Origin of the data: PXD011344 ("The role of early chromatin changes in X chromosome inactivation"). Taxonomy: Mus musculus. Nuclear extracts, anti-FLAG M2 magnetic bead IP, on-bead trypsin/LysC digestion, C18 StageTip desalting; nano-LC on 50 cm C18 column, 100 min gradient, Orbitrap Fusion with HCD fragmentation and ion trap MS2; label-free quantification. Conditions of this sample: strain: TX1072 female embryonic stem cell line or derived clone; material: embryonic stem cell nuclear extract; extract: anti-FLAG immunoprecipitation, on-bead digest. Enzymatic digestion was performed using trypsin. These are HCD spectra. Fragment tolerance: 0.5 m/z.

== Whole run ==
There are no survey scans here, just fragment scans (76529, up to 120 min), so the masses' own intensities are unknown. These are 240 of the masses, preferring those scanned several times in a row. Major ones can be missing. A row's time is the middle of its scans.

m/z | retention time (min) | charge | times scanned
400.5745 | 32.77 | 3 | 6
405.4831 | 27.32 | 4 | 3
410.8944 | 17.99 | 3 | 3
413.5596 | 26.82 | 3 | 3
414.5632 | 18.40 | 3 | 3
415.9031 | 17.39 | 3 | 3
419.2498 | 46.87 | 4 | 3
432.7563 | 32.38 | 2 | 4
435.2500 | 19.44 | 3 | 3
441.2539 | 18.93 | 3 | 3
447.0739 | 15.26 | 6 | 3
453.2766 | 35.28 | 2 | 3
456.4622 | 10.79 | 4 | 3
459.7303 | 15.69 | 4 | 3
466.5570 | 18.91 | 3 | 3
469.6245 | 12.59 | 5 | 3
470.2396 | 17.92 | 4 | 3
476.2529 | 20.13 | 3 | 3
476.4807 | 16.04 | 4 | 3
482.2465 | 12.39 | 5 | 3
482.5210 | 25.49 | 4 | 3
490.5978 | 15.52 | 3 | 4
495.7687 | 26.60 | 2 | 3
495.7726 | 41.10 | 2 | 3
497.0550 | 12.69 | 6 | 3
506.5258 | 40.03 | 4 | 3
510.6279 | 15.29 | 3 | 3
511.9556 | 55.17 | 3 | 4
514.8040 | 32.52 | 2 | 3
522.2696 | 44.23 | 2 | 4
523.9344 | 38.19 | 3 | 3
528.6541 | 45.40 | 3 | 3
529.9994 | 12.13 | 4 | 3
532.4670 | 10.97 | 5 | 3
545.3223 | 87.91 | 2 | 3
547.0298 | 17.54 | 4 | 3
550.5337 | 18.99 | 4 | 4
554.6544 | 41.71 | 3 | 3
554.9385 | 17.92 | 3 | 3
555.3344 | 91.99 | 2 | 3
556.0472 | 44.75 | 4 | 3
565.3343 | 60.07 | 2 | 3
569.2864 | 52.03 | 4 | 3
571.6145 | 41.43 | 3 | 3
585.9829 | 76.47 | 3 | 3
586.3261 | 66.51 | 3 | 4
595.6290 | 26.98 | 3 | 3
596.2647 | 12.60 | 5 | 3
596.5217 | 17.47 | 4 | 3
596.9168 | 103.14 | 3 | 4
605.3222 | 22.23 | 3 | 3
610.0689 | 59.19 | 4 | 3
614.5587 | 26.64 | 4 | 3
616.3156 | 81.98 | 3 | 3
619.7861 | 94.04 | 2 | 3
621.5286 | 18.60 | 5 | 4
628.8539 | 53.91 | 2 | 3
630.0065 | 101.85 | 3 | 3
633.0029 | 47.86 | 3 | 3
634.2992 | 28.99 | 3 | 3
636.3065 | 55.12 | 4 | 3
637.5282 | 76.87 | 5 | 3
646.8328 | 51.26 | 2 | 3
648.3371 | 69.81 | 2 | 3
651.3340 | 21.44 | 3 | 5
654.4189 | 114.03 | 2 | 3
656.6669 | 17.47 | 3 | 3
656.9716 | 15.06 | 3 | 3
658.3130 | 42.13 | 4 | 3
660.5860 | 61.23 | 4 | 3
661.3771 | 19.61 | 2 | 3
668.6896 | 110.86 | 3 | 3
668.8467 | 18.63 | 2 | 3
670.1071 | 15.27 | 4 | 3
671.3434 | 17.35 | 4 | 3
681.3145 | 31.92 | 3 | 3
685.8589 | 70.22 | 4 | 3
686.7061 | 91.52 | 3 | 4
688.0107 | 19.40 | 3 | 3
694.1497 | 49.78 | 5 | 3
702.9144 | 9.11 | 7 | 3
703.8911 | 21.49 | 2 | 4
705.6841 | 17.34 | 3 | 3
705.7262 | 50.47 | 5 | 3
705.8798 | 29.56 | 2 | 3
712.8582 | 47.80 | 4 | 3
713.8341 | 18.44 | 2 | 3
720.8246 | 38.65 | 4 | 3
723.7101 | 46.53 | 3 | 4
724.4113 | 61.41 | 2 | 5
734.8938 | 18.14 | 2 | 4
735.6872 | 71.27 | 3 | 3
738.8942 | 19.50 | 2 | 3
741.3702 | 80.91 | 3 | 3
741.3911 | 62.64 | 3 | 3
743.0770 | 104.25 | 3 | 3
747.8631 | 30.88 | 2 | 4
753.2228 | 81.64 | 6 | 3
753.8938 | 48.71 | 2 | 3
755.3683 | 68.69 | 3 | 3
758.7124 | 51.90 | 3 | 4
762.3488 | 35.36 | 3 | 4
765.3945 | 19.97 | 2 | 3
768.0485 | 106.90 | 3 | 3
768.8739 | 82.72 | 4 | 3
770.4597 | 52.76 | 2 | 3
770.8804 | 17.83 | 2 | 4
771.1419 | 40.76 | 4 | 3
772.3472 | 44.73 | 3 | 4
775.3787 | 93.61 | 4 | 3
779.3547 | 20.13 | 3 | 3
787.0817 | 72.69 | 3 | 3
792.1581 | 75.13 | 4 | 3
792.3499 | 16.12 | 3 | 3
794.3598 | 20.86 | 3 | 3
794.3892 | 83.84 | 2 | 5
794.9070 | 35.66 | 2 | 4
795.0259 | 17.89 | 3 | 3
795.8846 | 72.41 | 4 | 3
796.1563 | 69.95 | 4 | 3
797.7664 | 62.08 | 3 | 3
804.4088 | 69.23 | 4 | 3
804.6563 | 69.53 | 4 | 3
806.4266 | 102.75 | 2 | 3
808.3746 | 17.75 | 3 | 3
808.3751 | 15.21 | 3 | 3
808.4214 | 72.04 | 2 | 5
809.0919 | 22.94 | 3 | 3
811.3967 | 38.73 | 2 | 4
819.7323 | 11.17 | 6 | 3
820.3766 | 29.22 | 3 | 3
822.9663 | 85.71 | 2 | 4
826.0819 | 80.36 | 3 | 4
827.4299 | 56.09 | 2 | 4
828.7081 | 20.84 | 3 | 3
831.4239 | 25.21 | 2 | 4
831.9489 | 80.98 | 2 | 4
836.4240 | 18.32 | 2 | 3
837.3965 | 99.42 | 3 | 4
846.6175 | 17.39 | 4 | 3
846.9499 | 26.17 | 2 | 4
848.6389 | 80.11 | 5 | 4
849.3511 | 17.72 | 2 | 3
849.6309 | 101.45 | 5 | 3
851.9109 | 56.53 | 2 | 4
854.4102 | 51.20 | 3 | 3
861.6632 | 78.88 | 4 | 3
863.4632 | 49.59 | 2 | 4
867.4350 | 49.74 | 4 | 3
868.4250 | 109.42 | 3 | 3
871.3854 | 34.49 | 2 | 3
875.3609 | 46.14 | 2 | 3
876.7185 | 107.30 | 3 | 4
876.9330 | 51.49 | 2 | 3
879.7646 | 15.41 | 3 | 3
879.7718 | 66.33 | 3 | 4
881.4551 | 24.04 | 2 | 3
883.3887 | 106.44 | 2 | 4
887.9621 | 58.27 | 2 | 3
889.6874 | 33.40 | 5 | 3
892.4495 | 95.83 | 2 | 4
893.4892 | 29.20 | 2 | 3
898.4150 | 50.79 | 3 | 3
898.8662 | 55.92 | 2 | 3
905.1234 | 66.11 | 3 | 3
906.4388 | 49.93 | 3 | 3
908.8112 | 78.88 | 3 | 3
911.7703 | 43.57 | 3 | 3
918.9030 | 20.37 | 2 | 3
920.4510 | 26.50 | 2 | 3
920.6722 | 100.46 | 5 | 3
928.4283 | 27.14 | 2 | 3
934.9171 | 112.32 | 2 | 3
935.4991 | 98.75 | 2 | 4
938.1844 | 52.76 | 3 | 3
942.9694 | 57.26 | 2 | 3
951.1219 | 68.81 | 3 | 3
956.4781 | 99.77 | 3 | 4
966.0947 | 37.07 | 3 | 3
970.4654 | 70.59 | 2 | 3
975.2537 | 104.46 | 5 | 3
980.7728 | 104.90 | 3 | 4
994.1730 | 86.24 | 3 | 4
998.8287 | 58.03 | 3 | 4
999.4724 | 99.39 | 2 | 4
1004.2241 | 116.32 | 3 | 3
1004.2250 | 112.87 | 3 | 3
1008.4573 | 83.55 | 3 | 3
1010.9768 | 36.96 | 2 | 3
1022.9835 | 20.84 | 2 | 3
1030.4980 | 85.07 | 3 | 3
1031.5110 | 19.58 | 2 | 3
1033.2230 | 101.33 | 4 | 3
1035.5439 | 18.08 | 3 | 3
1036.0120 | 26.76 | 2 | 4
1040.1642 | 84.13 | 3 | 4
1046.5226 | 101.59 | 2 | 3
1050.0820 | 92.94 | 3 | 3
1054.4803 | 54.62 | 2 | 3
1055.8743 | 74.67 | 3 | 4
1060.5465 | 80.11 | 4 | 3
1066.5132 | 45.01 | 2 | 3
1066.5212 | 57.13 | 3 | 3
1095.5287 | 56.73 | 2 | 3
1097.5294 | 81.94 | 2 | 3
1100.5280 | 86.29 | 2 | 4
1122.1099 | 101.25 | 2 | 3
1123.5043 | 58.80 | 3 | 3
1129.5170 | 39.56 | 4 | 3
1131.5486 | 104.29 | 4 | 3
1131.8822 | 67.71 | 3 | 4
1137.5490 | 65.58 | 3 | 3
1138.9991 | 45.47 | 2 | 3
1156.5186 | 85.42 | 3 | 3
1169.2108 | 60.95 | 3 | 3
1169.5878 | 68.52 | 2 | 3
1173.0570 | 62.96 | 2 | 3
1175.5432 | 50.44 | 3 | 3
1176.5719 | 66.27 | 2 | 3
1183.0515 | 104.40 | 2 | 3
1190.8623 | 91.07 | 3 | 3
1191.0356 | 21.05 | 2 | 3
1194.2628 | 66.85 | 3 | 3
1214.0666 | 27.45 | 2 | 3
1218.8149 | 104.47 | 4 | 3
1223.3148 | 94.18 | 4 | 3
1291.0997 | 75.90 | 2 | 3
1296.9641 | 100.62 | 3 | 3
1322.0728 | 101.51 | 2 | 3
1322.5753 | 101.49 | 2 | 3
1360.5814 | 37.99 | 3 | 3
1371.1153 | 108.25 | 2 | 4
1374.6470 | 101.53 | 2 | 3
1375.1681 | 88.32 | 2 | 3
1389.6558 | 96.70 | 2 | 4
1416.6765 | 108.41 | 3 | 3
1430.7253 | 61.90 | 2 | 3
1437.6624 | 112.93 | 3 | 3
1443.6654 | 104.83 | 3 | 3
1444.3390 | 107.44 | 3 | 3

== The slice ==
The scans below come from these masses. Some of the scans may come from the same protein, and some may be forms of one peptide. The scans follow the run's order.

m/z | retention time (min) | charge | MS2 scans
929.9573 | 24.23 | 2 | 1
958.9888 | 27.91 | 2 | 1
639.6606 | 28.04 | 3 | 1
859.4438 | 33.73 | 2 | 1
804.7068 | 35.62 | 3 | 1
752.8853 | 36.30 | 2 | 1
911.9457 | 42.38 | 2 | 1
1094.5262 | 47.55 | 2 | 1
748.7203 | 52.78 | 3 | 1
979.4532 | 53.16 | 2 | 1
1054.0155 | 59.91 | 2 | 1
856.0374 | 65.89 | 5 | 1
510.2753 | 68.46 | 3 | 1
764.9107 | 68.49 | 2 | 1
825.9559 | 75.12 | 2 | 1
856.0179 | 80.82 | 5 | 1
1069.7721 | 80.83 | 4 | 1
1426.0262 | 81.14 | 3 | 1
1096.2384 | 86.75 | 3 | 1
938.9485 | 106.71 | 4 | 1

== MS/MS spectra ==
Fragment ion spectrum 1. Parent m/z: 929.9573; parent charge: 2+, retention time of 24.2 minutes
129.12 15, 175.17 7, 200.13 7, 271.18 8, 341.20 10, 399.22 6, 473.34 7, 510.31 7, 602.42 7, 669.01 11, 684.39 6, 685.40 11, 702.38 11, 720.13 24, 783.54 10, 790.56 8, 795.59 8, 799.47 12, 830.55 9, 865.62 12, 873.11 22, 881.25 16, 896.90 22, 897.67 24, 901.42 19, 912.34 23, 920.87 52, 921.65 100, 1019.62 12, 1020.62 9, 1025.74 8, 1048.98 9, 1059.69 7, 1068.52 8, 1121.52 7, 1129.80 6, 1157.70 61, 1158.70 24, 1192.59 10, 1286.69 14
First choice: QAASSQEPSELEELRGK (0.99)
Protein: Nuclear mitotic apparatus protein 1 (Numa1, E9Q7G0)
Peak assignments:
129.12 15 y1-H2O+, 175.17 7 unassigned, 200.13 7 b2+, 271.18 8 b3+, 341.20 10 b4-NH3+, 399.22 6 unassigned, 473.34 7 y4+, 510.31 7 unassigned, 602.42 7 y5+, 669.01 11 unassigned, 684.39 6 b7-H2O+, 685.40 11 b7-NH3+, 702.38 11 b7+, 720.13 24 unassigned, 783.54 10 unassigned, 790.56 8 unassigned, 795.59 8 unassigned, 799.47 12 b8+, 830.55 9 y15++, 865.62 12 unassigned, 873.11 22 unassigned, 881.25 16 unassigned, 896.90 22 unassigned, 897.67 24 unassigned, 901.42 19 unassigned, 912.34 23 unassigned, 920.87 52 precursor-H2O++, 921.65 100 unassigned, 1019.62 12 unassigned, 1020.62 9 unassigned, 1025.74 8 unassigned, 1048.98 9 unassigned, 1059.69 7 unassigned, 1068.52 8 unassigned, 1121.52 7 unassigned, 1129.80 6 unassigned, 1157.70 61 y10+, 1158.70 24 y10+ 13C, 1192.59 10 unassigned, 1286.69 14 y11+

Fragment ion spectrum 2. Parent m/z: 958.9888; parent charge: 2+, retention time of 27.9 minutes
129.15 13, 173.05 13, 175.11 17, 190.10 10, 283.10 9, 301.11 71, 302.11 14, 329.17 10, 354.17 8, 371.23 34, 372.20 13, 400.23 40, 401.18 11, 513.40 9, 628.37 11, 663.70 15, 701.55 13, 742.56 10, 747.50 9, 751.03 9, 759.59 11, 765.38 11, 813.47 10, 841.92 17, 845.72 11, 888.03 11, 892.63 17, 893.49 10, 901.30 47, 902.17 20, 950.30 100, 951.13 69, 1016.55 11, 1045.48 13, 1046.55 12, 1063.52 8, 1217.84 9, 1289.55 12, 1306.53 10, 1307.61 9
First choice: RVDSNETVSPSSLPSSVR (0.60); alternatively something unlisted (0.40)
Protein: Ubiquitin carboxyl-terminal hydrolase 53 (Usp53, P15975), if the peptide is right
Peak assignments:
129.15 13 a1+, 173.05 13 unassigned, 175.11 17 y1+, 190.10 10 unassigned, 283.10 9 unassigned, 301.11 71 unassigned, 302.11 14 unassigned, 329.17 10 unassigned, 354.17 8 b3-NH3+, 371.23 34 b3+, 372.20 13 unassigned, 400.23 40 unassigned, 401.18 11 unassigned, 513.40 9 unassigned, 628.37 11 unassigned, 663.70 15 unassigned, 701.55 13 unassigned, 742.56 10 unassigned, 747.50 9 unassigned, 751.03 9 unassigned, 759.59 11 unassigned, 765.38 11 unassigned, 813.47 10 unassigned, 841.92 17 unassigned, 845.72 11 unassigned, 888.03 11 unassigned, 892.63 17 unassigned, 893.49 10 unassigned, 901.30 47 b8+, 902.17 20 b8+ 13C, 950.30 100 precursor-H2O++, 951.13 69 unassigned, 1016.55 11 y10+, 1045.48 13 unassigned, 1046.55 12 unassigned, 1063.52 8 unassigned, 1217.84 9 unassigned, 1289.55 12 unassigned, 1306.53 10 unassigned, 1307.61 9 unassigned

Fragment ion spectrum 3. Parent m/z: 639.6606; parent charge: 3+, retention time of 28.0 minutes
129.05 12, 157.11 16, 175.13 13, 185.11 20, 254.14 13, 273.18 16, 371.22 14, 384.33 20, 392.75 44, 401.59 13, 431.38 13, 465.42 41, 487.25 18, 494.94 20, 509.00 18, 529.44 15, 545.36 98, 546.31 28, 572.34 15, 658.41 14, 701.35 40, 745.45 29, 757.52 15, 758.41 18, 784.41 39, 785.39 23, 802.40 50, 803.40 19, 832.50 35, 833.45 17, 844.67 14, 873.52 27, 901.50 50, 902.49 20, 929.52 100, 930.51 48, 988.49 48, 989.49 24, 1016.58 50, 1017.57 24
First choice: RVDSNETVSPSSLPSSVR (0.99)
Protein: Ubiquitin carboxyl-terminal hydrolase 53 (Usp53, P15975)
Peak assignments:
129.05 12 a1+ or b2++, 157.11 16 y1-H2O+, 175.13 13 y1+, 185.11 20 unassigned, 254.14 13 unassigned, 273.18 16 y5++, 371.22 14 b3+, 384.33 20 unassigned, 392.75 44 unassigned, 401.59 13 unassigned, 431.38 13 unassigned, 465.42 41 y9++, 487.25 18 unassigned, 494.94 20 b9++, 509.00 18 y10++, 529.44 15 unassigned, 545.36 98 y5+, 546.31 28 y5+ 13C, 572.34 15 b5+, 658.41 14 y6+, 701.35 40 b6+, 745.45 29 y7+, 757.52 15 unassigned, 758.41 18 unassigned, 784.41 39 b7-H2O+, 785.39 23 unassigned, 802.40 50 b7+, 803.40 19 b7+ 13C, 832.50 35 y8+, 833.45 17 y8+ 13C, 844.67 14 unassigned, 873.52 27 unassigned, 901.50 50 b8+, 902.49 20 b8+ 13C, 929.52 100 y9+, 930.51 48 y9+ 13C, 988.49 48 b9+, 989.49 24 b9+ 13C, 1016.58 50 y10+, 1017.57 24 y10+ 13C

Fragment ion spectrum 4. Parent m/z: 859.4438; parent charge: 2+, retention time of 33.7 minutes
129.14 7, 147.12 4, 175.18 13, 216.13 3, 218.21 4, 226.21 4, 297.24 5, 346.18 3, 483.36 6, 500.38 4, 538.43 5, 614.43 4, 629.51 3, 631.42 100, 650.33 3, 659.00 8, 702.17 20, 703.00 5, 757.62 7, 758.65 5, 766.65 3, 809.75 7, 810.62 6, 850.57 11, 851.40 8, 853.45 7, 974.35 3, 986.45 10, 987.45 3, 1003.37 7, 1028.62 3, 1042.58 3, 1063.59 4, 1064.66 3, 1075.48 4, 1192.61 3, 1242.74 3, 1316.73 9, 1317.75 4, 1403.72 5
First choice: VSQSPDTKMDIANLAK (0.99)
Protein: Rac GTPase-activating protein 1 (Racgap1, Q9WVM1)
Peak assignments:
129.14 7 y1-H2O+, 147.12 4 y1+, 175.18 13 unassigned, 216.13 3 unassigned, 218.21 4 y2+, 226.21 4 unassigned, 297.24 5 b3-H2O+, 346.18 3 unassigned, 483.36 6 unassigned, 500.38 4 unassigned, 538.43 5 unassigned, 614.43 4 b6+, 629.51 3 y6+, 631.42 100 unassigned, 650.33 3 unassigned, 659.00 8 y12++, 702.17 20 y13++, 703.00 5 unassigned, 757.62 7 unassigned, 758.65 5 unassigned, 766.65 3 unassigned, 809.75 7 unassigned, 810.62 6 unassigned, 850.57 11 precursor-H2O++, 851.40 8 unassigned, 853.45 7 unassigned, 974.35 3 b9+, 986.45 10 y9-NH3+, 987.45 3 y9-NH3+ 13C, 1003.37 7 unassigned, 1028.62 3 unassigned, 1042.58 3 unassigned, 1063.59 4 unassigned, 1064.66 3 unassigned, 1075.48 4 unassigned, 1192.61 3 unassigned, 1242.74 3 unassigned, 1316.73 9 y12+, 1317.75 4 y12+ 13C, 1403.72 5 y13+

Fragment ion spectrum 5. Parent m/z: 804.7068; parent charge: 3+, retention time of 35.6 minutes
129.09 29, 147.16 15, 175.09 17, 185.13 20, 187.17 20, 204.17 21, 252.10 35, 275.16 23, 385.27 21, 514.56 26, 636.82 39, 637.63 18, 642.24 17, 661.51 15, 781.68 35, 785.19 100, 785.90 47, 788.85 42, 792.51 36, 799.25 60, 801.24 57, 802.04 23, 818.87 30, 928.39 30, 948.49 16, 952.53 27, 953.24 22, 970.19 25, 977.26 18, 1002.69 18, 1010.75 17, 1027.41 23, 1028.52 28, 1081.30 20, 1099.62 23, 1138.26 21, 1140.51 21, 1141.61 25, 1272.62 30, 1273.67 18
First choice: HNTENSEGTGLPFHVDESSVAGK (0.99)
Protein: Ubiquitin carboxyl-terminal hydrolase 53 (Usp53, P15975)
Peak assignments:
129.09 29 y1-H2O+, 147.16 15 y1+, 175.09 17 unassigned, 185.13 20 unassigned, 187.17 20 y2-NH3+, 204.17 21 y2+, 252.10 35 b2+, 275.16 23 y3+, 385.27 21 unassigned, 514.56 26 unassigned, 636.82 39 y12++, 637.63 18 unassigned, 642.24 17 unassigned, 661.51 15 unassigned, 781.68 35 unassigned, 785.19 100 unassigned, 785.90 47 unassigned, 788.85 42 unassigned, 792.51 36 y8+, 799.25 60 unassigned, 801.24 57 y16++, 802.04 23 unassigned, 818.87 30 unassigned, 928.39 30 unassigned, 948.49 16 unassigned, 952.53 27 unassigned, 953.24 22 unassigned, 970.19 25 unassigned, 977.26 18 unassigned, 1002.69 18 unassigned, 1010.75 17 unassigned, 1027.41 23 b10+, 1028.52 28 y10+, 1081.30 20 y21++, 1099.62 23 unassigned, 1138.26 21 y22++, 1140.51 21 b11+, 1141.61 25 unassigned, 1272.62 30 y12+, 1273.67 18 y12+ 13C

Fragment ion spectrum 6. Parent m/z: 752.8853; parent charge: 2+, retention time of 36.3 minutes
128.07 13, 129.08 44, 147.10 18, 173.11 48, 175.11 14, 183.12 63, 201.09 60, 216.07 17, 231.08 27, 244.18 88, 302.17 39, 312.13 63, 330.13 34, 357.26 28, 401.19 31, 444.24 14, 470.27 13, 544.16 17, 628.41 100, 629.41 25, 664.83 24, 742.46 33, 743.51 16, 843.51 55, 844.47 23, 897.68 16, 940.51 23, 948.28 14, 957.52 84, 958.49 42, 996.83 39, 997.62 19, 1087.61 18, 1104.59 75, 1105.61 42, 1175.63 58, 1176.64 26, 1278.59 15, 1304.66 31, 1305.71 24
First choice: VTEAFNTNPSSLPK (0.99)
Protein: Ubiquitin carboxyl-terminal hydrolase 53 (Usp53, P15975)
Peak assignments:
128.07 13 unassigned, 129.08 44 y1-H2O+, 147.10 18 y1+, 173.11 48 a2+, 175.11 14 unassigned, 183.12 63 b2-H2O+, 201.09 60 b2+, 216.07 17 unassigned, 231.08 27 unassigned, 244.18 88 y2+, 302.17 39 a3+, 312.13 63 b3-H2O+, 330.13 34 b3+, 357.26 28 y3+, 401.19 31 b4+, 444.24 14 y4+, 470.27 13 y9-H2O++, 544.16 17 unassigned, 628.41 100 y6+, 629.41 25 y6+ 13C, 664.83 24 unassigned, 742.46 33 y7+, 743.51 16 y7+ 13C, 843.51 55 y8+, 844.47 23 y8+ 13C, 897.68 16 unassigned, 940.51 23 y9-NH3+, 948.28 14 unassigned, 957.52 84 y9+, 958.49 42 y9+ 13C, 996.83 39 unassigned, 997.62 19 unassigned, 1087.61 18 y10-NH3+, 1104.59 75 y10+, 1105.61 42 y10+ 13C, 1175.63 58 y11+, 1176.64 26 y11+ 13C, 1278.59 15 unassigned, 1304.66 31 y12+, 1305.71 24 y12+ 13C

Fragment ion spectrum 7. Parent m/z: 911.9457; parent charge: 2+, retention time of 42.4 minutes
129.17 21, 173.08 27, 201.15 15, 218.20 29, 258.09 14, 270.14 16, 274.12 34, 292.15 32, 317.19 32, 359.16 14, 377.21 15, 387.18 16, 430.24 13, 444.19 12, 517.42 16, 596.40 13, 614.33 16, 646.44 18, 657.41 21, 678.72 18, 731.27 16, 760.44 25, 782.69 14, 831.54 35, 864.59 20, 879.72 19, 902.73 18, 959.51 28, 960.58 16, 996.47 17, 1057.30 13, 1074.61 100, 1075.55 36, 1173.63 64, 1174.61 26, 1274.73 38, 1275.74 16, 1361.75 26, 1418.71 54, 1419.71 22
First choice: TCSIGSTVDQANESIVAK (0.99)
Protein: Rac GTPase-activating protein 1 (Racgap1, Q9WVM1)
Peak assignments:
129.17 21 y1-H2O+, 173.08 27 unassigned, 201.15 15 y2-NH3+, 218.20 29 y2+, 258.09 14 unassigned, 270.14 16 unassigned, 274.12 34 b3-H2O+, 292.15 32 b3+, 317.19 32 y3+, 359.16 14 unassigned, 377.21 15 a4+, 387.18 16 b4-H2O+, 430.24 13 y4+, 444.19 12 b5-H2O+, 517.42 16 y5+, 596.40 13 unassigned, 614.33 16 unassigned, 646.44 18 y6+, 657.41 21 unassigned, 678.72 18 unassigned, 731.27 16 b8-H2O+, 760.44 25 y7+, 782.69 14 unassigned, 831.54 35 y8+, 864.59 20 unassigned, 879.72 19 unassigned, 902.73 18 unassigned, 959.51 28 y9+, 960.58 16 y9+ 13C, 996.47 17 unassigned, 1057.30 13 unassigned, 1074.61 100 y10+, 1075.55 36 y10+ 13C, 1173.63 64 y11+, 1174.61 26 y11+ 13C, 1274.73 38 y12+, 1275.74 16 y12+ 13C, 1361.75 26 y13+, 1418.71 54 y14+, 1419.71 22 y14+ 13C

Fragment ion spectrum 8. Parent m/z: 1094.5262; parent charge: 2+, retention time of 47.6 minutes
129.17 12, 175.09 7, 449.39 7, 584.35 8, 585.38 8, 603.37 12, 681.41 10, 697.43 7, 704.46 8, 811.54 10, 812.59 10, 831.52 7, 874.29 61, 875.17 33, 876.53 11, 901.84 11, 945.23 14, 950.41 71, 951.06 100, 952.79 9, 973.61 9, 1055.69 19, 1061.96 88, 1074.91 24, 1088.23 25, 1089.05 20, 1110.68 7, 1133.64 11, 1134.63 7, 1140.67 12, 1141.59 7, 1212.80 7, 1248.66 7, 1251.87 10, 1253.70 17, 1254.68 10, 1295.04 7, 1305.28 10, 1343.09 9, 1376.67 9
First choice: IEGYEDQ[+0.9840]VLITEHGDLGNGK (0.30); alternatively something unlisted (0.70)
Protein: F-actin-capping protein subunit alpha-2 (Capza2, P47754), if the peptide is right
Peak assignments:
129.17 12 y1-H2O+, 175.09 7 unassigned, 449.39 7 unassigned, 584.35 8 unassigned, 585.38 8 unassigned, 603.37 12 y6+, 681.41 10 unassigned, 697.43 7 unassigned, 704.46 8 unassigned, 811.54 10 unassigned, 812.59 10 unassigned, 831.52 7 unassigned, 874.29 61 unassigned, 875.17 33 unassigned, 876.53 11 unassigned, 901.84 11 unassigned, 945.23 14 y17++, 950.41 71 unassigned, 951.06 100 unassigned, 952.79 9 unassigned, 973.61 9 y18++, 1055.69 19 unassigned, 1061.96 88 unassigned, 1074.91 24 unassigned, 1088.23 25 unassigned, 1089.05 20 unassigned, 1110.68 7 unassigned, 1133.64 11 a10+, 1134.63 7 unassigned, 1140.67 12 y11+, 1141.59 7 y11+ 13C, 1212.80 7 unassigned, 1248.66 7 unassigned, 1251.87 10 unassigned, 1253.70 17 y12+, 1254.68 10 y12+ 13C, 1295.04 7 unassigned, 1305.28 10 unassigned, 1343.09 9 unassigned, 1376.67 9 unassigned

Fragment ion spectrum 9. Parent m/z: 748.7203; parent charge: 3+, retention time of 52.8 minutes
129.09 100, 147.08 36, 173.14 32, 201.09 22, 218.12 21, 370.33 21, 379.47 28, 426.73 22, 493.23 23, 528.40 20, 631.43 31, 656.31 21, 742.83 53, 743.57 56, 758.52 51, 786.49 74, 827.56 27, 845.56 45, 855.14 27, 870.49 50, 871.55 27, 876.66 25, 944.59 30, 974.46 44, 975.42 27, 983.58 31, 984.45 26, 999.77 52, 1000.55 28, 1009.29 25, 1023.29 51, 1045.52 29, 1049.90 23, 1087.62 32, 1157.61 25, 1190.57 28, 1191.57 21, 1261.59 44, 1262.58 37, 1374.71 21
First choice: KVDGQQTIIACIESHQFQAK (0.99)
Protein: F-actin-capping protein subunit alpha-2 (Capza2, P47754)
Peak assignments:
129.09 100 y1-H2O+, 147.08 36 y1+, 173.14 32 unassigned, 201.09 22 y2-NH3+ or b4++, 218.12 21 y2+, 370.33 21 b7-H2O++, 379.47 28 b7++, 426.73 22 b8-H2O++, 493.23 23 y4+, 528.40 20 unassigned, 631.43 31 y11++, 656.31 21 b6+, 742.83 53 precursor-H2O+++, 743.57 56 unassigned, 758.52 51 y6+, 786.49 74 unassigned, 827.56 27 unassigned, 845.56 45 y7+, 855.14 27 unassigned, 870.49 50 b8+, 871.55 27 b8+ 13C, 876.66 25 b16++, 944.59 30 unassigned, 974.46 44 y8+, 975.42 27 y8+ 13C, 983.58 31 b9+, 984.45 26 unassigned, 999.77 52 unassigned, 1000.55 28 unassigned, 1009.29 25 y18++, 1023.29 51 unassigned, 1045.52 29 unassigned, 1049.90 23 unassigned, 1087.62 32 y9+, 1157.61 25 b11+, 1190.57 28 y10+, 1191.57 21 y10+ 13C, 1261.59 44 y11+, 1262.58 37 y11+ 13C, 1374.71 21 y12+

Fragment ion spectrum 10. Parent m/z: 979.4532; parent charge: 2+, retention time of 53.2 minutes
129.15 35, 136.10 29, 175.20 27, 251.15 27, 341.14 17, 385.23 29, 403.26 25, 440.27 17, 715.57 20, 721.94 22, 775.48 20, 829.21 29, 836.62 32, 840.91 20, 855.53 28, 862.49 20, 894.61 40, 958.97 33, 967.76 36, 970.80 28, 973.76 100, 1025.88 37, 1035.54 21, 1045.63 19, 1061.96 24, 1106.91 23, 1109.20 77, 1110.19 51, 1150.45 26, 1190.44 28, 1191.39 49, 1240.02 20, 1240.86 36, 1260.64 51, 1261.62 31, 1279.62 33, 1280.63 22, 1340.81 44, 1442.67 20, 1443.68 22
First choice: GLMTIYEDEMKQEAGSR (0.99)
Protein: Ubiquitin carboxyl-terminal hydrolase 53 (Usp53, P15975)
Peak assignments:
129.15 35 unassigned, 136.10 29 immonium Y, 175.20 27 y1+, 251.15 27 unassigned, 341.14 17 unassigned, 385.23 29 b4-H2O+, 403.26 25 b4+, 440.27 17 unassigned, 715.57 20 unassigned, 721.94 22 y12++, 775.48 20 y7+, 829.21 29 y14++, 836.62 32 unassigned, 840.91 20 unassigned, 855.53 28 unassigned, 862.49 20 unassigned, 894.61 40 y15++, 958.97 33 unassigned, 967.76 36 unassigned, 970.80 28 precursor-H2O++, 973.76 100 unassigned, 1025.88 37 unassigned, 1035.54 21 y9+, 1045.63 19 unassigned, 1061.96 24 unassigned, 1106.91 23 unassigned, 1109.20 77 unassigned, 1110.19 51 unassigned, 1150.45 26 y10+, 1190.44 28 unassigned, 1191.39 49 unassigned, 1240.02 20 unassigned, 1240.86 36 unassigned, 1260.64 51 unassigned, 1261.62 31 unassigned, 1279.62 33 y11+, 1280.63 22 y11+ 13C, 1340.81 44 unassigned, 1442.67 20 y12+, 1443.68 22 y12+ 13C

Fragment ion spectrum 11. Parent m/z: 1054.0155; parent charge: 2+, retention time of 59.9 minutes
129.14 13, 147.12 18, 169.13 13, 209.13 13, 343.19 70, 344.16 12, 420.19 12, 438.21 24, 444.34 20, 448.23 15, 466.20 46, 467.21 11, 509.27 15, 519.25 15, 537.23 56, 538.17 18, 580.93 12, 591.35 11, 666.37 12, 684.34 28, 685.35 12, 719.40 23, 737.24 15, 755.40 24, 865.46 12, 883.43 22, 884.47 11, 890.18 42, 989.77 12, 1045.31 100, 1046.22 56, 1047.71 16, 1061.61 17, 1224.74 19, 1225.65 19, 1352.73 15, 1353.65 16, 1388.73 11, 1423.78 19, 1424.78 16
First choice: EGAAHAFAQYNLDQFTPVK (0.99)
Protein: F-actin-capping protein subunit alpha-2 (Capza2, P47754)
Peak assignments:
129.14 13 y1-H2O+, 147.12 18 y1+, 169.13 13 b2-H2O+, 209.13 13 unassigned, 343.19 70 y3+, 344.16 12 unassigned, 420.19 12 unassigned, 438.21 24 a5+, 444.34 20 y4+, 448.23 15 b5-H2O+, 466.20 46 b5+, 467.21 11 b5+ 13C, 509.27 15 a6+, 519.25 15 b6-H2O+, 537.23 56 b6+, 538.17 18 b6+ 13C, 580.93 12 b11++, 591.35 11 y5+, 666.37 12 b7-H2O+, 684.34 28 b7+, 685.35 12 b7+ 13C, 719.40 23 y6+, 737.24 15 b8-H2O+, 755.40 24 b8+, 865.46 12 b9-H2O+, 883.43 22 b9+, 884.47 11 b9+ 13C, 890.18 42 y15++, 989.77 12 y18++, 1045.31 100 precursor-H2O++, 1046.22 56 unassigned, 1047.71 16 unassigned, 1061.61 17 y9+, 1224.74 19 y10+, 1225.65 19 unassigned, 1352.73 15 y11+, 1353.65 16 y11+ 13C, 1388.73 11 b13+, 1423.78 19 y12+, 1424.78 16 y12+ 13C

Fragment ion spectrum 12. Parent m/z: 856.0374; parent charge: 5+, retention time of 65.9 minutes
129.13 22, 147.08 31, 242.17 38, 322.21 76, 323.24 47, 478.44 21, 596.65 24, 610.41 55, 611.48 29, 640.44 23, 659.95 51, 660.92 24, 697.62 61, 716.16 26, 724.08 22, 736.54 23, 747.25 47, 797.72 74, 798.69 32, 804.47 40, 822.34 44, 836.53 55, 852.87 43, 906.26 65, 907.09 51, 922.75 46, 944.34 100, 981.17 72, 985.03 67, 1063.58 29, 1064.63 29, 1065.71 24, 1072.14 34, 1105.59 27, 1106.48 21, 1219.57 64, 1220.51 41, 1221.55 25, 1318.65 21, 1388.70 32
First choice: IQVHYYEDGNVQLVSHKDIQDSLTVSNEVQTAKEFIK as its M+1 isotope (0.55); alternatively IQVHYYEDGNVQLVSHKDIQDSLTVSNEVQ[+0.9840]TAKEFIK (0.20); alternatively IQVHYYEDGNVQLVSHKDIQDSLTVSN[+0.9840]EVQTAKEFIK (0.10); alternatively something unlisted (0.15)
Protein: F-actin-capping protein subunit alpha-2 (Capza2, P47754)
Peak assignments under the best match:
129.13 22 y1-H2O+, 147.08 31 y1+, 242.17 38 b2+, 322.21 76 unassigned, 323.24 47 unassigned, 478.44 21 b4+, 596.65 24 unassigned, 610.41 55 b10++, 611.48 29 unassigned, 640.44 23 unassigned, 659.95 51 b11++, 660.92 24 unassigned, 697.62 61 y12++, 716.16 26 unassigned, 724.08 22 b12++, 736.54 23 unassigned, 747.25 47 b19+++ or y13++, 797.72 74 unassigned, 798.69 32 unassigned, 804.47 40 b6+, 822.34 44 unassigned, 836.53 55 y7+, 852.87 43 unassigned, 906.26 65 y24+++, 907.09 51 unassigned, 922.75 46 unassigned, 944.34 100 unassigned, 981.17 72 unassigned, 985.03 67 unassigned, 1063.58 29 y9+ or b18++, 1064.63 29 unassigned, 1065.71 24 unassigned, 1072.14 34 unassigned, 1105.59 27 b9+, 1106.48 21 b9+ 13C, 1219.57 64 b10+, 1220.51 41 b10+ 13C, 1221.55 25 unassigned, 1318.65 21 b11+, 1388.70 32 unassigned

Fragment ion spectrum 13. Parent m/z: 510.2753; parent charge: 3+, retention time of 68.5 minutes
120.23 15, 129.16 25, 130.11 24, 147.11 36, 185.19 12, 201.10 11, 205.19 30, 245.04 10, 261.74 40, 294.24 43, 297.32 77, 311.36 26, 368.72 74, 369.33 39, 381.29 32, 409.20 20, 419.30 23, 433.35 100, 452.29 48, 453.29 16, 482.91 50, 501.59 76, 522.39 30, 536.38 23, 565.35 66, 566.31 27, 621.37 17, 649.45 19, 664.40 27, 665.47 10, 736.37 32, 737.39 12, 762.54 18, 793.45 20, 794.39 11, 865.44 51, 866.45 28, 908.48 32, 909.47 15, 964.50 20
First choice: HRDLVDEVLASFK (0.99)
Protein: Ubiquitin carboxyl-terminal hydrolase 53 (Usp53, P15975)
Peak assignments:
120.23 15 immonium F, 129.16 25 y1-H2O+, 130.11 24 unassigned, 147.11 36 y1+, 185.19 12 unassigned, 201.10 11 unassigned, 205.19 30 b3++, 245.04 10 unassigned, 261.74 40 b4++, 294.24 43 y2+, 297.32 77 unassigned, 311.36 26 b5++, 368.72 74 b6++, 369.33 39 unassigned, 381.29 32 y3+, 409.20 20 b3+, 419.30 23 unassigned, 433.35 100 b7++, 452.29 48 y4+, 453.29 16 y4+ 13C, 482.91 50 b8++, 501.59 76 unassigned, 522.39 30 b4+, 536.38 23 unassigned, 565.35 66 y5+, 566.31 27 y5+ 13C, 621.37 17 b5+, 649.45 19 unassigned, 664.40 27 y6+, 665.47 10 y6+ 13C, 736.37 32 b6+, 737.39 12 b6+ 13C, 762.54 18 unassigned, 793.45 20 y7+, 794.39 11 y7+ 13C, 865.44 51 b7+, 866.45 28 b7+ 13C, 908.48 32 y8+, 909.47 15 y8+ 13C, 964.50 20 b8+

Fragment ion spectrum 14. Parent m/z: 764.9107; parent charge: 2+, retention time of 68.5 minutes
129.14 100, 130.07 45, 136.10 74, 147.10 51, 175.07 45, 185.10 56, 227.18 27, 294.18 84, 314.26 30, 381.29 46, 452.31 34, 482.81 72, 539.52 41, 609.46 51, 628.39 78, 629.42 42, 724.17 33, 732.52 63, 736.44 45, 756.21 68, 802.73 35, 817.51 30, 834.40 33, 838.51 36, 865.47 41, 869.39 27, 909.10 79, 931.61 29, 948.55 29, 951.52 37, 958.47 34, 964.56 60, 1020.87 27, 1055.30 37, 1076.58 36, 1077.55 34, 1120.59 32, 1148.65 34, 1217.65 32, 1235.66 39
The same neutral mass as scan 13, in a different charge state and at about the same time. The peaks in common include scan 13's b6+, b7+, b8+, b8++, y1+ and y4+.
First choice: HRDLVDEVLASFK (0.99)
Protein: Ubiquitin carboxyl-terminal hydrolase 53 (Usp53, P15975)
Peak assignments:
129.14 100 y1-H2O+, 130.07 45 unassigned, 136.10 74 unassigned, 147.10 51 y1+, 175.07 45 unassigned, 185.10 56 unassigned, 227.18 27 unassigned, 294.18 84 y2+ or b2+, 314.26 30 unassigned, 381.29 46 y3+ or a3+, 452.31 34 y4+, 482.81 72 b8++, 539.52 41 b9++, 609.46 51 unassigned, 628.39 78 unassigned, 629.42 42 unassigned, 724.17 33 unassigned, 732.52 63 unassigned, 736.44 45 b6+, 756.21 68 precursor-H2O++, 802.73 35 unassigned, 817.51 30 unassigned, 834.40 33 unassigned, 838.51 36 unassigned, 865.47 41 b7+, 869.39 27 unassigned, 909.10 79 unassigned, 931.61 29 unassigned, 948.55 29 unassigned, 951.52 37 unassigned, 958.47 34 unassigned, 964.56 60 b8+, 1020.87 27 unassigned, 1055.30 37 unassigned, 1076.58 36 unassigned, 1077.55 34 unassigned, 1120.59 32 y10+, 1148.65 34 b10+, 1217.65 32 unassigned, 1235.66 39 y11+

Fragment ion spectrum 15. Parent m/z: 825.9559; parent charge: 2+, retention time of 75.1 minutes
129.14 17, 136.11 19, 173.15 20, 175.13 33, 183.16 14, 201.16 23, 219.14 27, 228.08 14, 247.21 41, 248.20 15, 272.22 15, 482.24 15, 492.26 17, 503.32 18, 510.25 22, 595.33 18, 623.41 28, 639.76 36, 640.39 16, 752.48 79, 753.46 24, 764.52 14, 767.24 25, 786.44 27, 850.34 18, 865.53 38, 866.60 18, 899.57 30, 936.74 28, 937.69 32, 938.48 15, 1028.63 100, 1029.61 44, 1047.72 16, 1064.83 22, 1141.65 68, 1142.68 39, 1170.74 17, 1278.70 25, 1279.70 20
First choice: SLATHLYLPGLFYR (0.99)
Protein: Ubiquitin carboxyl-terminal hydrolase 53 (Usp53, P15975)
Peak assignments:
129.14 17 unassigned, 136.11 19 immonium Y, 173.15 20 a2+, 175.13 33 y1+, 183.16 14 b2-H2O+, 201.16 23 b2+, 219.14 27 unassigned, 228.08 14 unassigned, 247.21 41 unassigned, 248.20 15 unassigned, 272.22 15 b3+, 482.24 15 a5+, 492.26 17 b5-H2O+, 503.32 18 unassigned, 510.25 22 b5+, 595.33 18 a6+, 623.41 28 b6+, 639.76 36 y10++, 640.39 16 unassigned, 752.48 79 y6+, 753.46 24 y6+ 13C, 764.52 14 unassigned, 767.24 25 unassigned, 786.44 27 b7+, 850.34 18 unassigned, 865.53 38 y7+, 866.60 18 y7+ 13C, 899.57 30 b8+, 936.74 28 unassigned, 937.69 32 unassigned, 938.48 15 unassigned, 1028.63 100 y8+, 1029.61 44 y8+ 13C, 1047.72 16 unassigned, 1064.83 22 unassigned, 1141.65 68 y9+, 1142.68 39 y9+ 13C, 1170.74 17 unassigned, 1278.70 25 y10+, 1279.70 20 y10+ 13C

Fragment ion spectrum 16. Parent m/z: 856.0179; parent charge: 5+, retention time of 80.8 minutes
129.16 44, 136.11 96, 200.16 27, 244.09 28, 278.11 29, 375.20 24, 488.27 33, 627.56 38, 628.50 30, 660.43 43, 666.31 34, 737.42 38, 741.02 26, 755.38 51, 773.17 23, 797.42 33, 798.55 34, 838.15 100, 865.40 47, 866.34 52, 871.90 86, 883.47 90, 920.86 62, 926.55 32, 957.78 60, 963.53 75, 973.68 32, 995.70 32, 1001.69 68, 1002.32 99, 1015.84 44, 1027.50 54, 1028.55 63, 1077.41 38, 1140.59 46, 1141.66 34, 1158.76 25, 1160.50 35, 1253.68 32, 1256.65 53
First choice: EGAAHAFAQYNLDQFTPVKIEGYEDQVLITEHGDLGNGK as its M+1 isotope (0.60); alternatively EGAAHAFAQYNLDQFTPVKIEGYEDQ[+0.9840]VLITEHGDLGNGK (0.20); alternatively something unlisted (0.20)
Protein: F-actin-capping protein subunit alpha-2 (Capza2, P47754), if the peptide is right
Peak assignments under the best match:
129.16 44 y1-H2O+, 136.11 96 immonium Y, 200.16 27 unassigned, 244.09 28 unassigned, 278.11 29 unassigned, 375.20 24 y4+, 488.27 33 y5+, 627.56 38 y12++, 628.50 30 unassigned, 660.43 43 y7+, 666.31 34 b7-H2O+, 737.42 38 unassigned, 741.02 26 y14++, 755.38 51 b8+, 773.17 23 unassigned, 797.42 33 y8+, 798.55 34 y15++, 838.15 100 y23+++, 865.40 47 b9-H2O+, 866.34 52 unassigned, 871.90 86 unassigned, 883.47 90 b9+, 920.86 62 y25+++, 926.55 32 y9+, 957.78 60 unassigned, 963.53 75 y26+++, 973.68 32 unassigned, 995.70 32 unassigned, 1001.69 68 y27+++, 1002.32 99 unassigned, 1015.84 44 unassigned, 1027.50 54 y10+, 1028.55 63 unassigned, 1077.41 38 y29+++, 1140.59 46 y11+, 1141.66 34 y11+ 13C, 1158.76 25 unassigned, 1160.50 35 b11+, 1253.68 32 y12+, 1256.65 53 unassigned

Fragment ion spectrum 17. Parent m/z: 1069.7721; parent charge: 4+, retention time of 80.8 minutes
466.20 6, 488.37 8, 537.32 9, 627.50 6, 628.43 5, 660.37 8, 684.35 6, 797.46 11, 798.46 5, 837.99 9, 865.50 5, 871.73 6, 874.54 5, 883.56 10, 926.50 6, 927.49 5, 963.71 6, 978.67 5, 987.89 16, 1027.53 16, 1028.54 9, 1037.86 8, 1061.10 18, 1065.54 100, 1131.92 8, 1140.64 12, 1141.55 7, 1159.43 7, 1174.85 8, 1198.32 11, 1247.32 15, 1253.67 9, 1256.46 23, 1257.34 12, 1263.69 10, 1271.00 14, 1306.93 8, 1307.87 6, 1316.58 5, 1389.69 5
First choice: EGAAHAFAQYNLDQFTPVKIEGYEDQVLITEHGDLGNGK as its M+1 isotope (0.75); alternatively something unlisted (0.25)
Protein: F-actin-capping protein subunit alpha-2 (Capza2, P47754), if the peptide is right
Peak assignments:
466.20 6 b5+, 488.37 8 y5+, 537.32 9 b6+, 627.50 6 y12++, 628.43 5 unassigned, 660.37 8 y7+, 684.35 6 b7+, 797.46 11 y8+, 798.46 5 unassigned, 837.99 9 y23+++, 865.50 5 b9-H2O+, 871.73 6 unassigned, 874.54 5 unassigned, 883.56 10 b9+, 926.50 6 y9+, 927.49 5 unassigned, 963.71 6 unassigned, 978.67 5 unassigned, 987.89 16 unassigned, 1027.53 16 y10+, 1028.54 9 unassigned, 1037.86 8 unassigned, 1061.10 18 unassigned, 1065.54 100 unassigned, 1131.92 8 y30+++, 1140.64 12 y11+, 1141.55 7 y11+ 13C, 1159.43 7 unassigned, 1174.85 8 unassigned, 1198.32 11 y32+++, 1247.32 15 y33+++ or y23-H2O++, 1253.67 9 y12+, 1256.46 23 y23++, 1257.34 12 unassigned, 1263.69 10 b34+++, 1271.00 14 y34+++, 1306.93 8 y24++, 1307.87 6 unassigned, 1316.58 5 unassigned, 1389.69 5 unassigned

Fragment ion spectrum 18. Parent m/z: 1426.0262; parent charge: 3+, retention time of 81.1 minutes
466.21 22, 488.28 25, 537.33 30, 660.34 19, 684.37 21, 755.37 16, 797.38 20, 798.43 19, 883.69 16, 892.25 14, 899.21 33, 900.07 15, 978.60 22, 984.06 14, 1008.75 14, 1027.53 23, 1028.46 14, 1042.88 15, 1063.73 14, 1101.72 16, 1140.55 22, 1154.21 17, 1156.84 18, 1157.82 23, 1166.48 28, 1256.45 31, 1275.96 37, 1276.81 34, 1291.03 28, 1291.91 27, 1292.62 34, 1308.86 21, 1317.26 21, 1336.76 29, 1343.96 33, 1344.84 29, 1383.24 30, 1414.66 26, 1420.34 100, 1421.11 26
First choice: EGAAHAFAQYNLDQFTPVKIEGYEDQVLITEHGDLGNGK as its M+1 isotope (0.85); alternatively something unlisted (0.15)
Protein: F-actin-capping protein subunit alpha-2 (Capza2, P47754)
Peak assignments:
466.21 22 b5+, 488.28 25 y5+, 537.33 30 b6+, 660.34 19 y7+, 684.37 21 b7+, 755.37 16 b8+, 797.38 20 y8+, 798.43 19 unassigned, 883.69 16 unassigned, 892.25 14 unassigned, 899.21 33 unassigned, 900.07 15 unassigned, 978.60 22 unassigned, 984.06 14 unassigned, 1008.75 14 unassigned, 1027.53 23 y10+, 1028.46 14 unassigned, 1042.88 15 unassigned, 1063.73 14 unassigned, 1101.72 16 b20++, 1140.55 22 y11+, 1154.21 17 unassigned, 1156.84 18 unassigned, 1157.82 23 unassigned, 1166.48 28 b21++, 1256.45 31 y23++, 1275.96 37 b23++, 1276.81 34 unassigned, 1291.03 28 unassigned, 1291.91 27 unassigned, 1292.62 34 unassigned, 1308.86 21 unassigned, 1317.26 21 unassigned, 1336.76 29 unassigned, 1343.96 33 unassigned, 1344.84 29 unassigned, 1383.24 30 unassigned, 1414.66 26 unassigned, 1420.34 100 unassigned, 1421.11 26 unassigned

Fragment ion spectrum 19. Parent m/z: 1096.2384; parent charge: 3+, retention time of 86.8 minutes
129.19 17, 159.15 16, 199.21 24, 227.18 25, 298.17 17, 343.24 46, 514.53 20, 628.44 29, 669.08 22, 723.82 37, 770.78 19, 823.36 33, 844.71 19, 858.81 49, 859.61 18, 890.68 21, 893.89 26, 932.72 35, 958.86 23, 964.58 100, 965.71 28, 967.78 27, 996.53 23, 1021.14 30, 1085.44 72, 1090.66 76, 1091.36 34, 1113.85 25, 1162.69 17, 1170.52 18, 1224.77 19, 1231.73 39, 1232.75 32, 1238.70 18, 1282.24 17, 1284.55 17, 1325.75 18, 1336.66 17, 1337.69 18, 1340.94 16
First choice: LLLNN[+0.9840]DNLLREGAAHAFAQYNLDQFTPVK (0.30); alternatively LLLN[+0.9840]NDNLLREGAAHAFAQYNLDQFTPVK (0.25); alternatively LLLNNDN[+0.9840]LLREGAAHAFAQYNLDQFTPVK (0.15); alternatively something unlisted (0.30)
Protein: F-actin-capping protein subunit alpha-2 (Capza2, P47754), if the peptide is right
Peak assignments under the best match:
129.19 17 y1-H2O+, 159.15 16 unassigned, 199.21 24 a2+, 227.18 25 b2+, 298.17 17 unassigned, 343.24 46 y3+, 514.53 20 unassigned, 628.44 29 unassigned, 669.08 22 unassigned, 723.82 37 unassigned, 770.78 19 unassigned, 823.36 33 b15++, 844.71 19 unassigned, 858.81 49 b16++, 859.61 18 unassigned, 890.68 21 unassigned, 893.89 26 unassigned, 932.72 35 b17++, 958.86 23 unassigned, 964.58 100 unassigned, 965.71 28 unassigned, 967.78 27 b18++, 996.53 23 a9+, 1021.14 30 y27+++, 1085.44 72 unassigned, 1090.66 76 precursor-H2O+++, 1091.36 34 unassigned, 1113.85 25 b20++, 1162.69 17 b10-H2O+, 1170.52 18 b21++, 1224.77 19 y10+, 1231.73 39 unassigned, 1232.75 32 unassigned, 1238.70 18 unassigned, 1282.24 17 unassigned, 1284.55 17 b23++, 1325.75 18 unassigned, 1336.66 17 unassigned, 1337.69 18 unassigned, 1340.94 16 unassigned

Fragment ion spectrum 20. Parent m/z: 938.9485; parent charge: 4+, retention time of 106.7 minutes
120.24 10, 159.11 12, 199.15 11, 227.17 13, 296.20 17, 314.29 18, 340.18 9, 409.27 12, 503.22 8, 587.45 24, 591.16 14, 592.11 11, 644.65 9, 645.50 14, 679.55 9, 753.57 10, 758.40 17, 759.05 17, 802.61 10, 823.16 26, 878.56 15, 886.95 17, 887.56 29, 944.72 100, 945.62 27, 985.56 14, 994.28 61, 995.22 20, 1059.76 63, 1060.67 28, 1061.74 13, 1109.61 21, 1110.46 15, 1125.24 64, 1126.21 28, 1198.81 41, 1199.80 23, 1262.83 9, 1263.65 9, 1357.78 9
First choice: LLSLPLEYWNQFMMVDQENIDSQRGNGNSTPR (0.90)
Protein: Rac GTPase-activating protein 1 (Racgap1, Q9WVM1)
Peak assignments:
120.24 10 immonium F, 159.11 12 immonium W, 199.15 11 a2+, 227.17 13 b2+, 296.20 17 b3-H2O+, 314.29 18 b3+, 340.18 9 unassigned, 409.27 12 b4-H2O+, 503.22 8 unassigned, 587.45 24 y11++, 591.16 14 unassigned, 592.11 11 unassigned, 644.65 9 unassigned, 645.50 14 unassigned, 679.55 9 b11++, 753.57 10 unassigned, 758.40 17 y14++, 759.05 17 unassigned, 802.61 10 y8+, 823.16 26 y15++, 878.56 15 unassigned, 886.95 17 y16++, 887.56 29 unassigned, 944.72 100 y17++, 945.62 27 unassigned, 985.56 14 unassigned, 994.28 61 y18++, 995.22 20 unassigned, 1059.76 63 y19++, 1060.67 28 unassigned, 1061.74 13 unassigned, 1109.61 21 y28+++, 1110.46 15 unassigned, 1125.24 64 y20++, 1126.21 28 unassigned, 1198.81 41 y21++, 1199.80 23 unassigned, 1262.83 9 y22++, 1263.65 9 unassigned, 1357.78 9 b11+

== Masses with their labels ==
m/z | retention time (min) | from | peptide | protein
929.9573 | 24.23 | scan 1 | QAASSQEPSELEELRGK | Numa1
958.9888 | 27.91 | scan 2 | RVDSNETVSPSSLPSSVR (uncertain) | Usp53, if the peptide is right
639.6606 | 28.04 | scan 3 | RVDSNETVSPSSLPSSVR | Usp53
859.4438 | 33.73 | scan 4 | VSQSPDTKMDIANLAK | Racgap1
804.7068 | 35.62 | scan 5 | HNTENSEGTGLPFHVDESSVAGK | Usp53
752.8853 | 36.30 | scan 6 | VTEAFNTNPSSLPK | Usp53
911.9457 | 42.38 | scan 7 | TCSIGSTVDQANESIVAK | Racgap1
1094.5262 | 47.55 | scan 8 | IEGYEDQ[+0.9840]VLITEHGDLGNGK (only a guess) | Capza2, if the peptide is right
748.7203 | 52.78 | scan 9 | KVDGQQTIIACIESHQFQAK | Capza2
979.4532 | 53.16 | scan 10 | GLMTIYEDEMKQEAGSR | Usp53
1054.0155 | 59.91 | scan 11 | EGAAHAFAQYNLDQFTPVK | Capza2
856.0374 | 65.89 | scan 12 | IQVHYYEDGNVQLVSHKDIQDSLTVSNEVQTAKEFIK as its M+1 isotope (modification uncertain) | Capza2
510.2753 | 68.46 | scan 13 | HRDLVDEVLASFK | Usp53
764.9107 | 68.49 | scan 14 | HRDLVDEVLASFK | Usp53
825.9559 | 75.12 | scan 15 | SLATHLYLPGLFYR | Usp53
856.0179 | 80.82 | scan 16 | EGAAHAFAQYNLDQFTPVKIEGYEDQVLITEHGDLGNGK as its M+1 isotope (uncertain) | Capza2, if the peptide is right
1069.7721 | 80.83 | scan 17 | EGAAHAFAQYNLDQFTPVKIEGYEDQVLITEHGDLGNGK as its M+1 isotope (uncertain) | Capza2, if the peptide is right
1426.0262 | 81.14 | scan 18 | EGAAHAFAQYNLDQFTPVKIEGYEDQVLITEHGDLGNGK as its M+1 isotope | Capza2
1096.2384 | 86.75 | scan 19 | LLLNN[+0.9840]DNLLREGAAHAFAQYNLDQFTPVK (only a guess) | Capza2, if the peptide is right
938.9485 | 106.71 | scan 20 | LLSLPLEYWNQFMMVDQENIDSQRGNGNSTPR | Racgap1

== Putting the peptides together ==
- Scans 3, 5, 6, 10, 13, 14 and 15: 6 peptides of Ubiquitin carboxyl-terminal hydrolase 53 (Usp53, P15975). These scans cover residues 265-278, 475-487, 636-652, 823-863 and 945-958 of its 1069 residues. Scan 2 may belong here too.
- Scans 4, 7 and 20: 3 peptides of Rac GTPase-activating protein 1 (Racgap1, Q9WVM1). These scans cover residues 202-219, 484-499 and 532-563 of its 628 residues.
- Scans 9, 11, 12 and 18: 4 peptides of F-actin-capping protein subunit alpha-2 (Capza2, P47754). These scans cover residues 48-86, 147-166 and 194-230 of its 286 residues. Scans 8, 16, 17 and 19 may belong here too.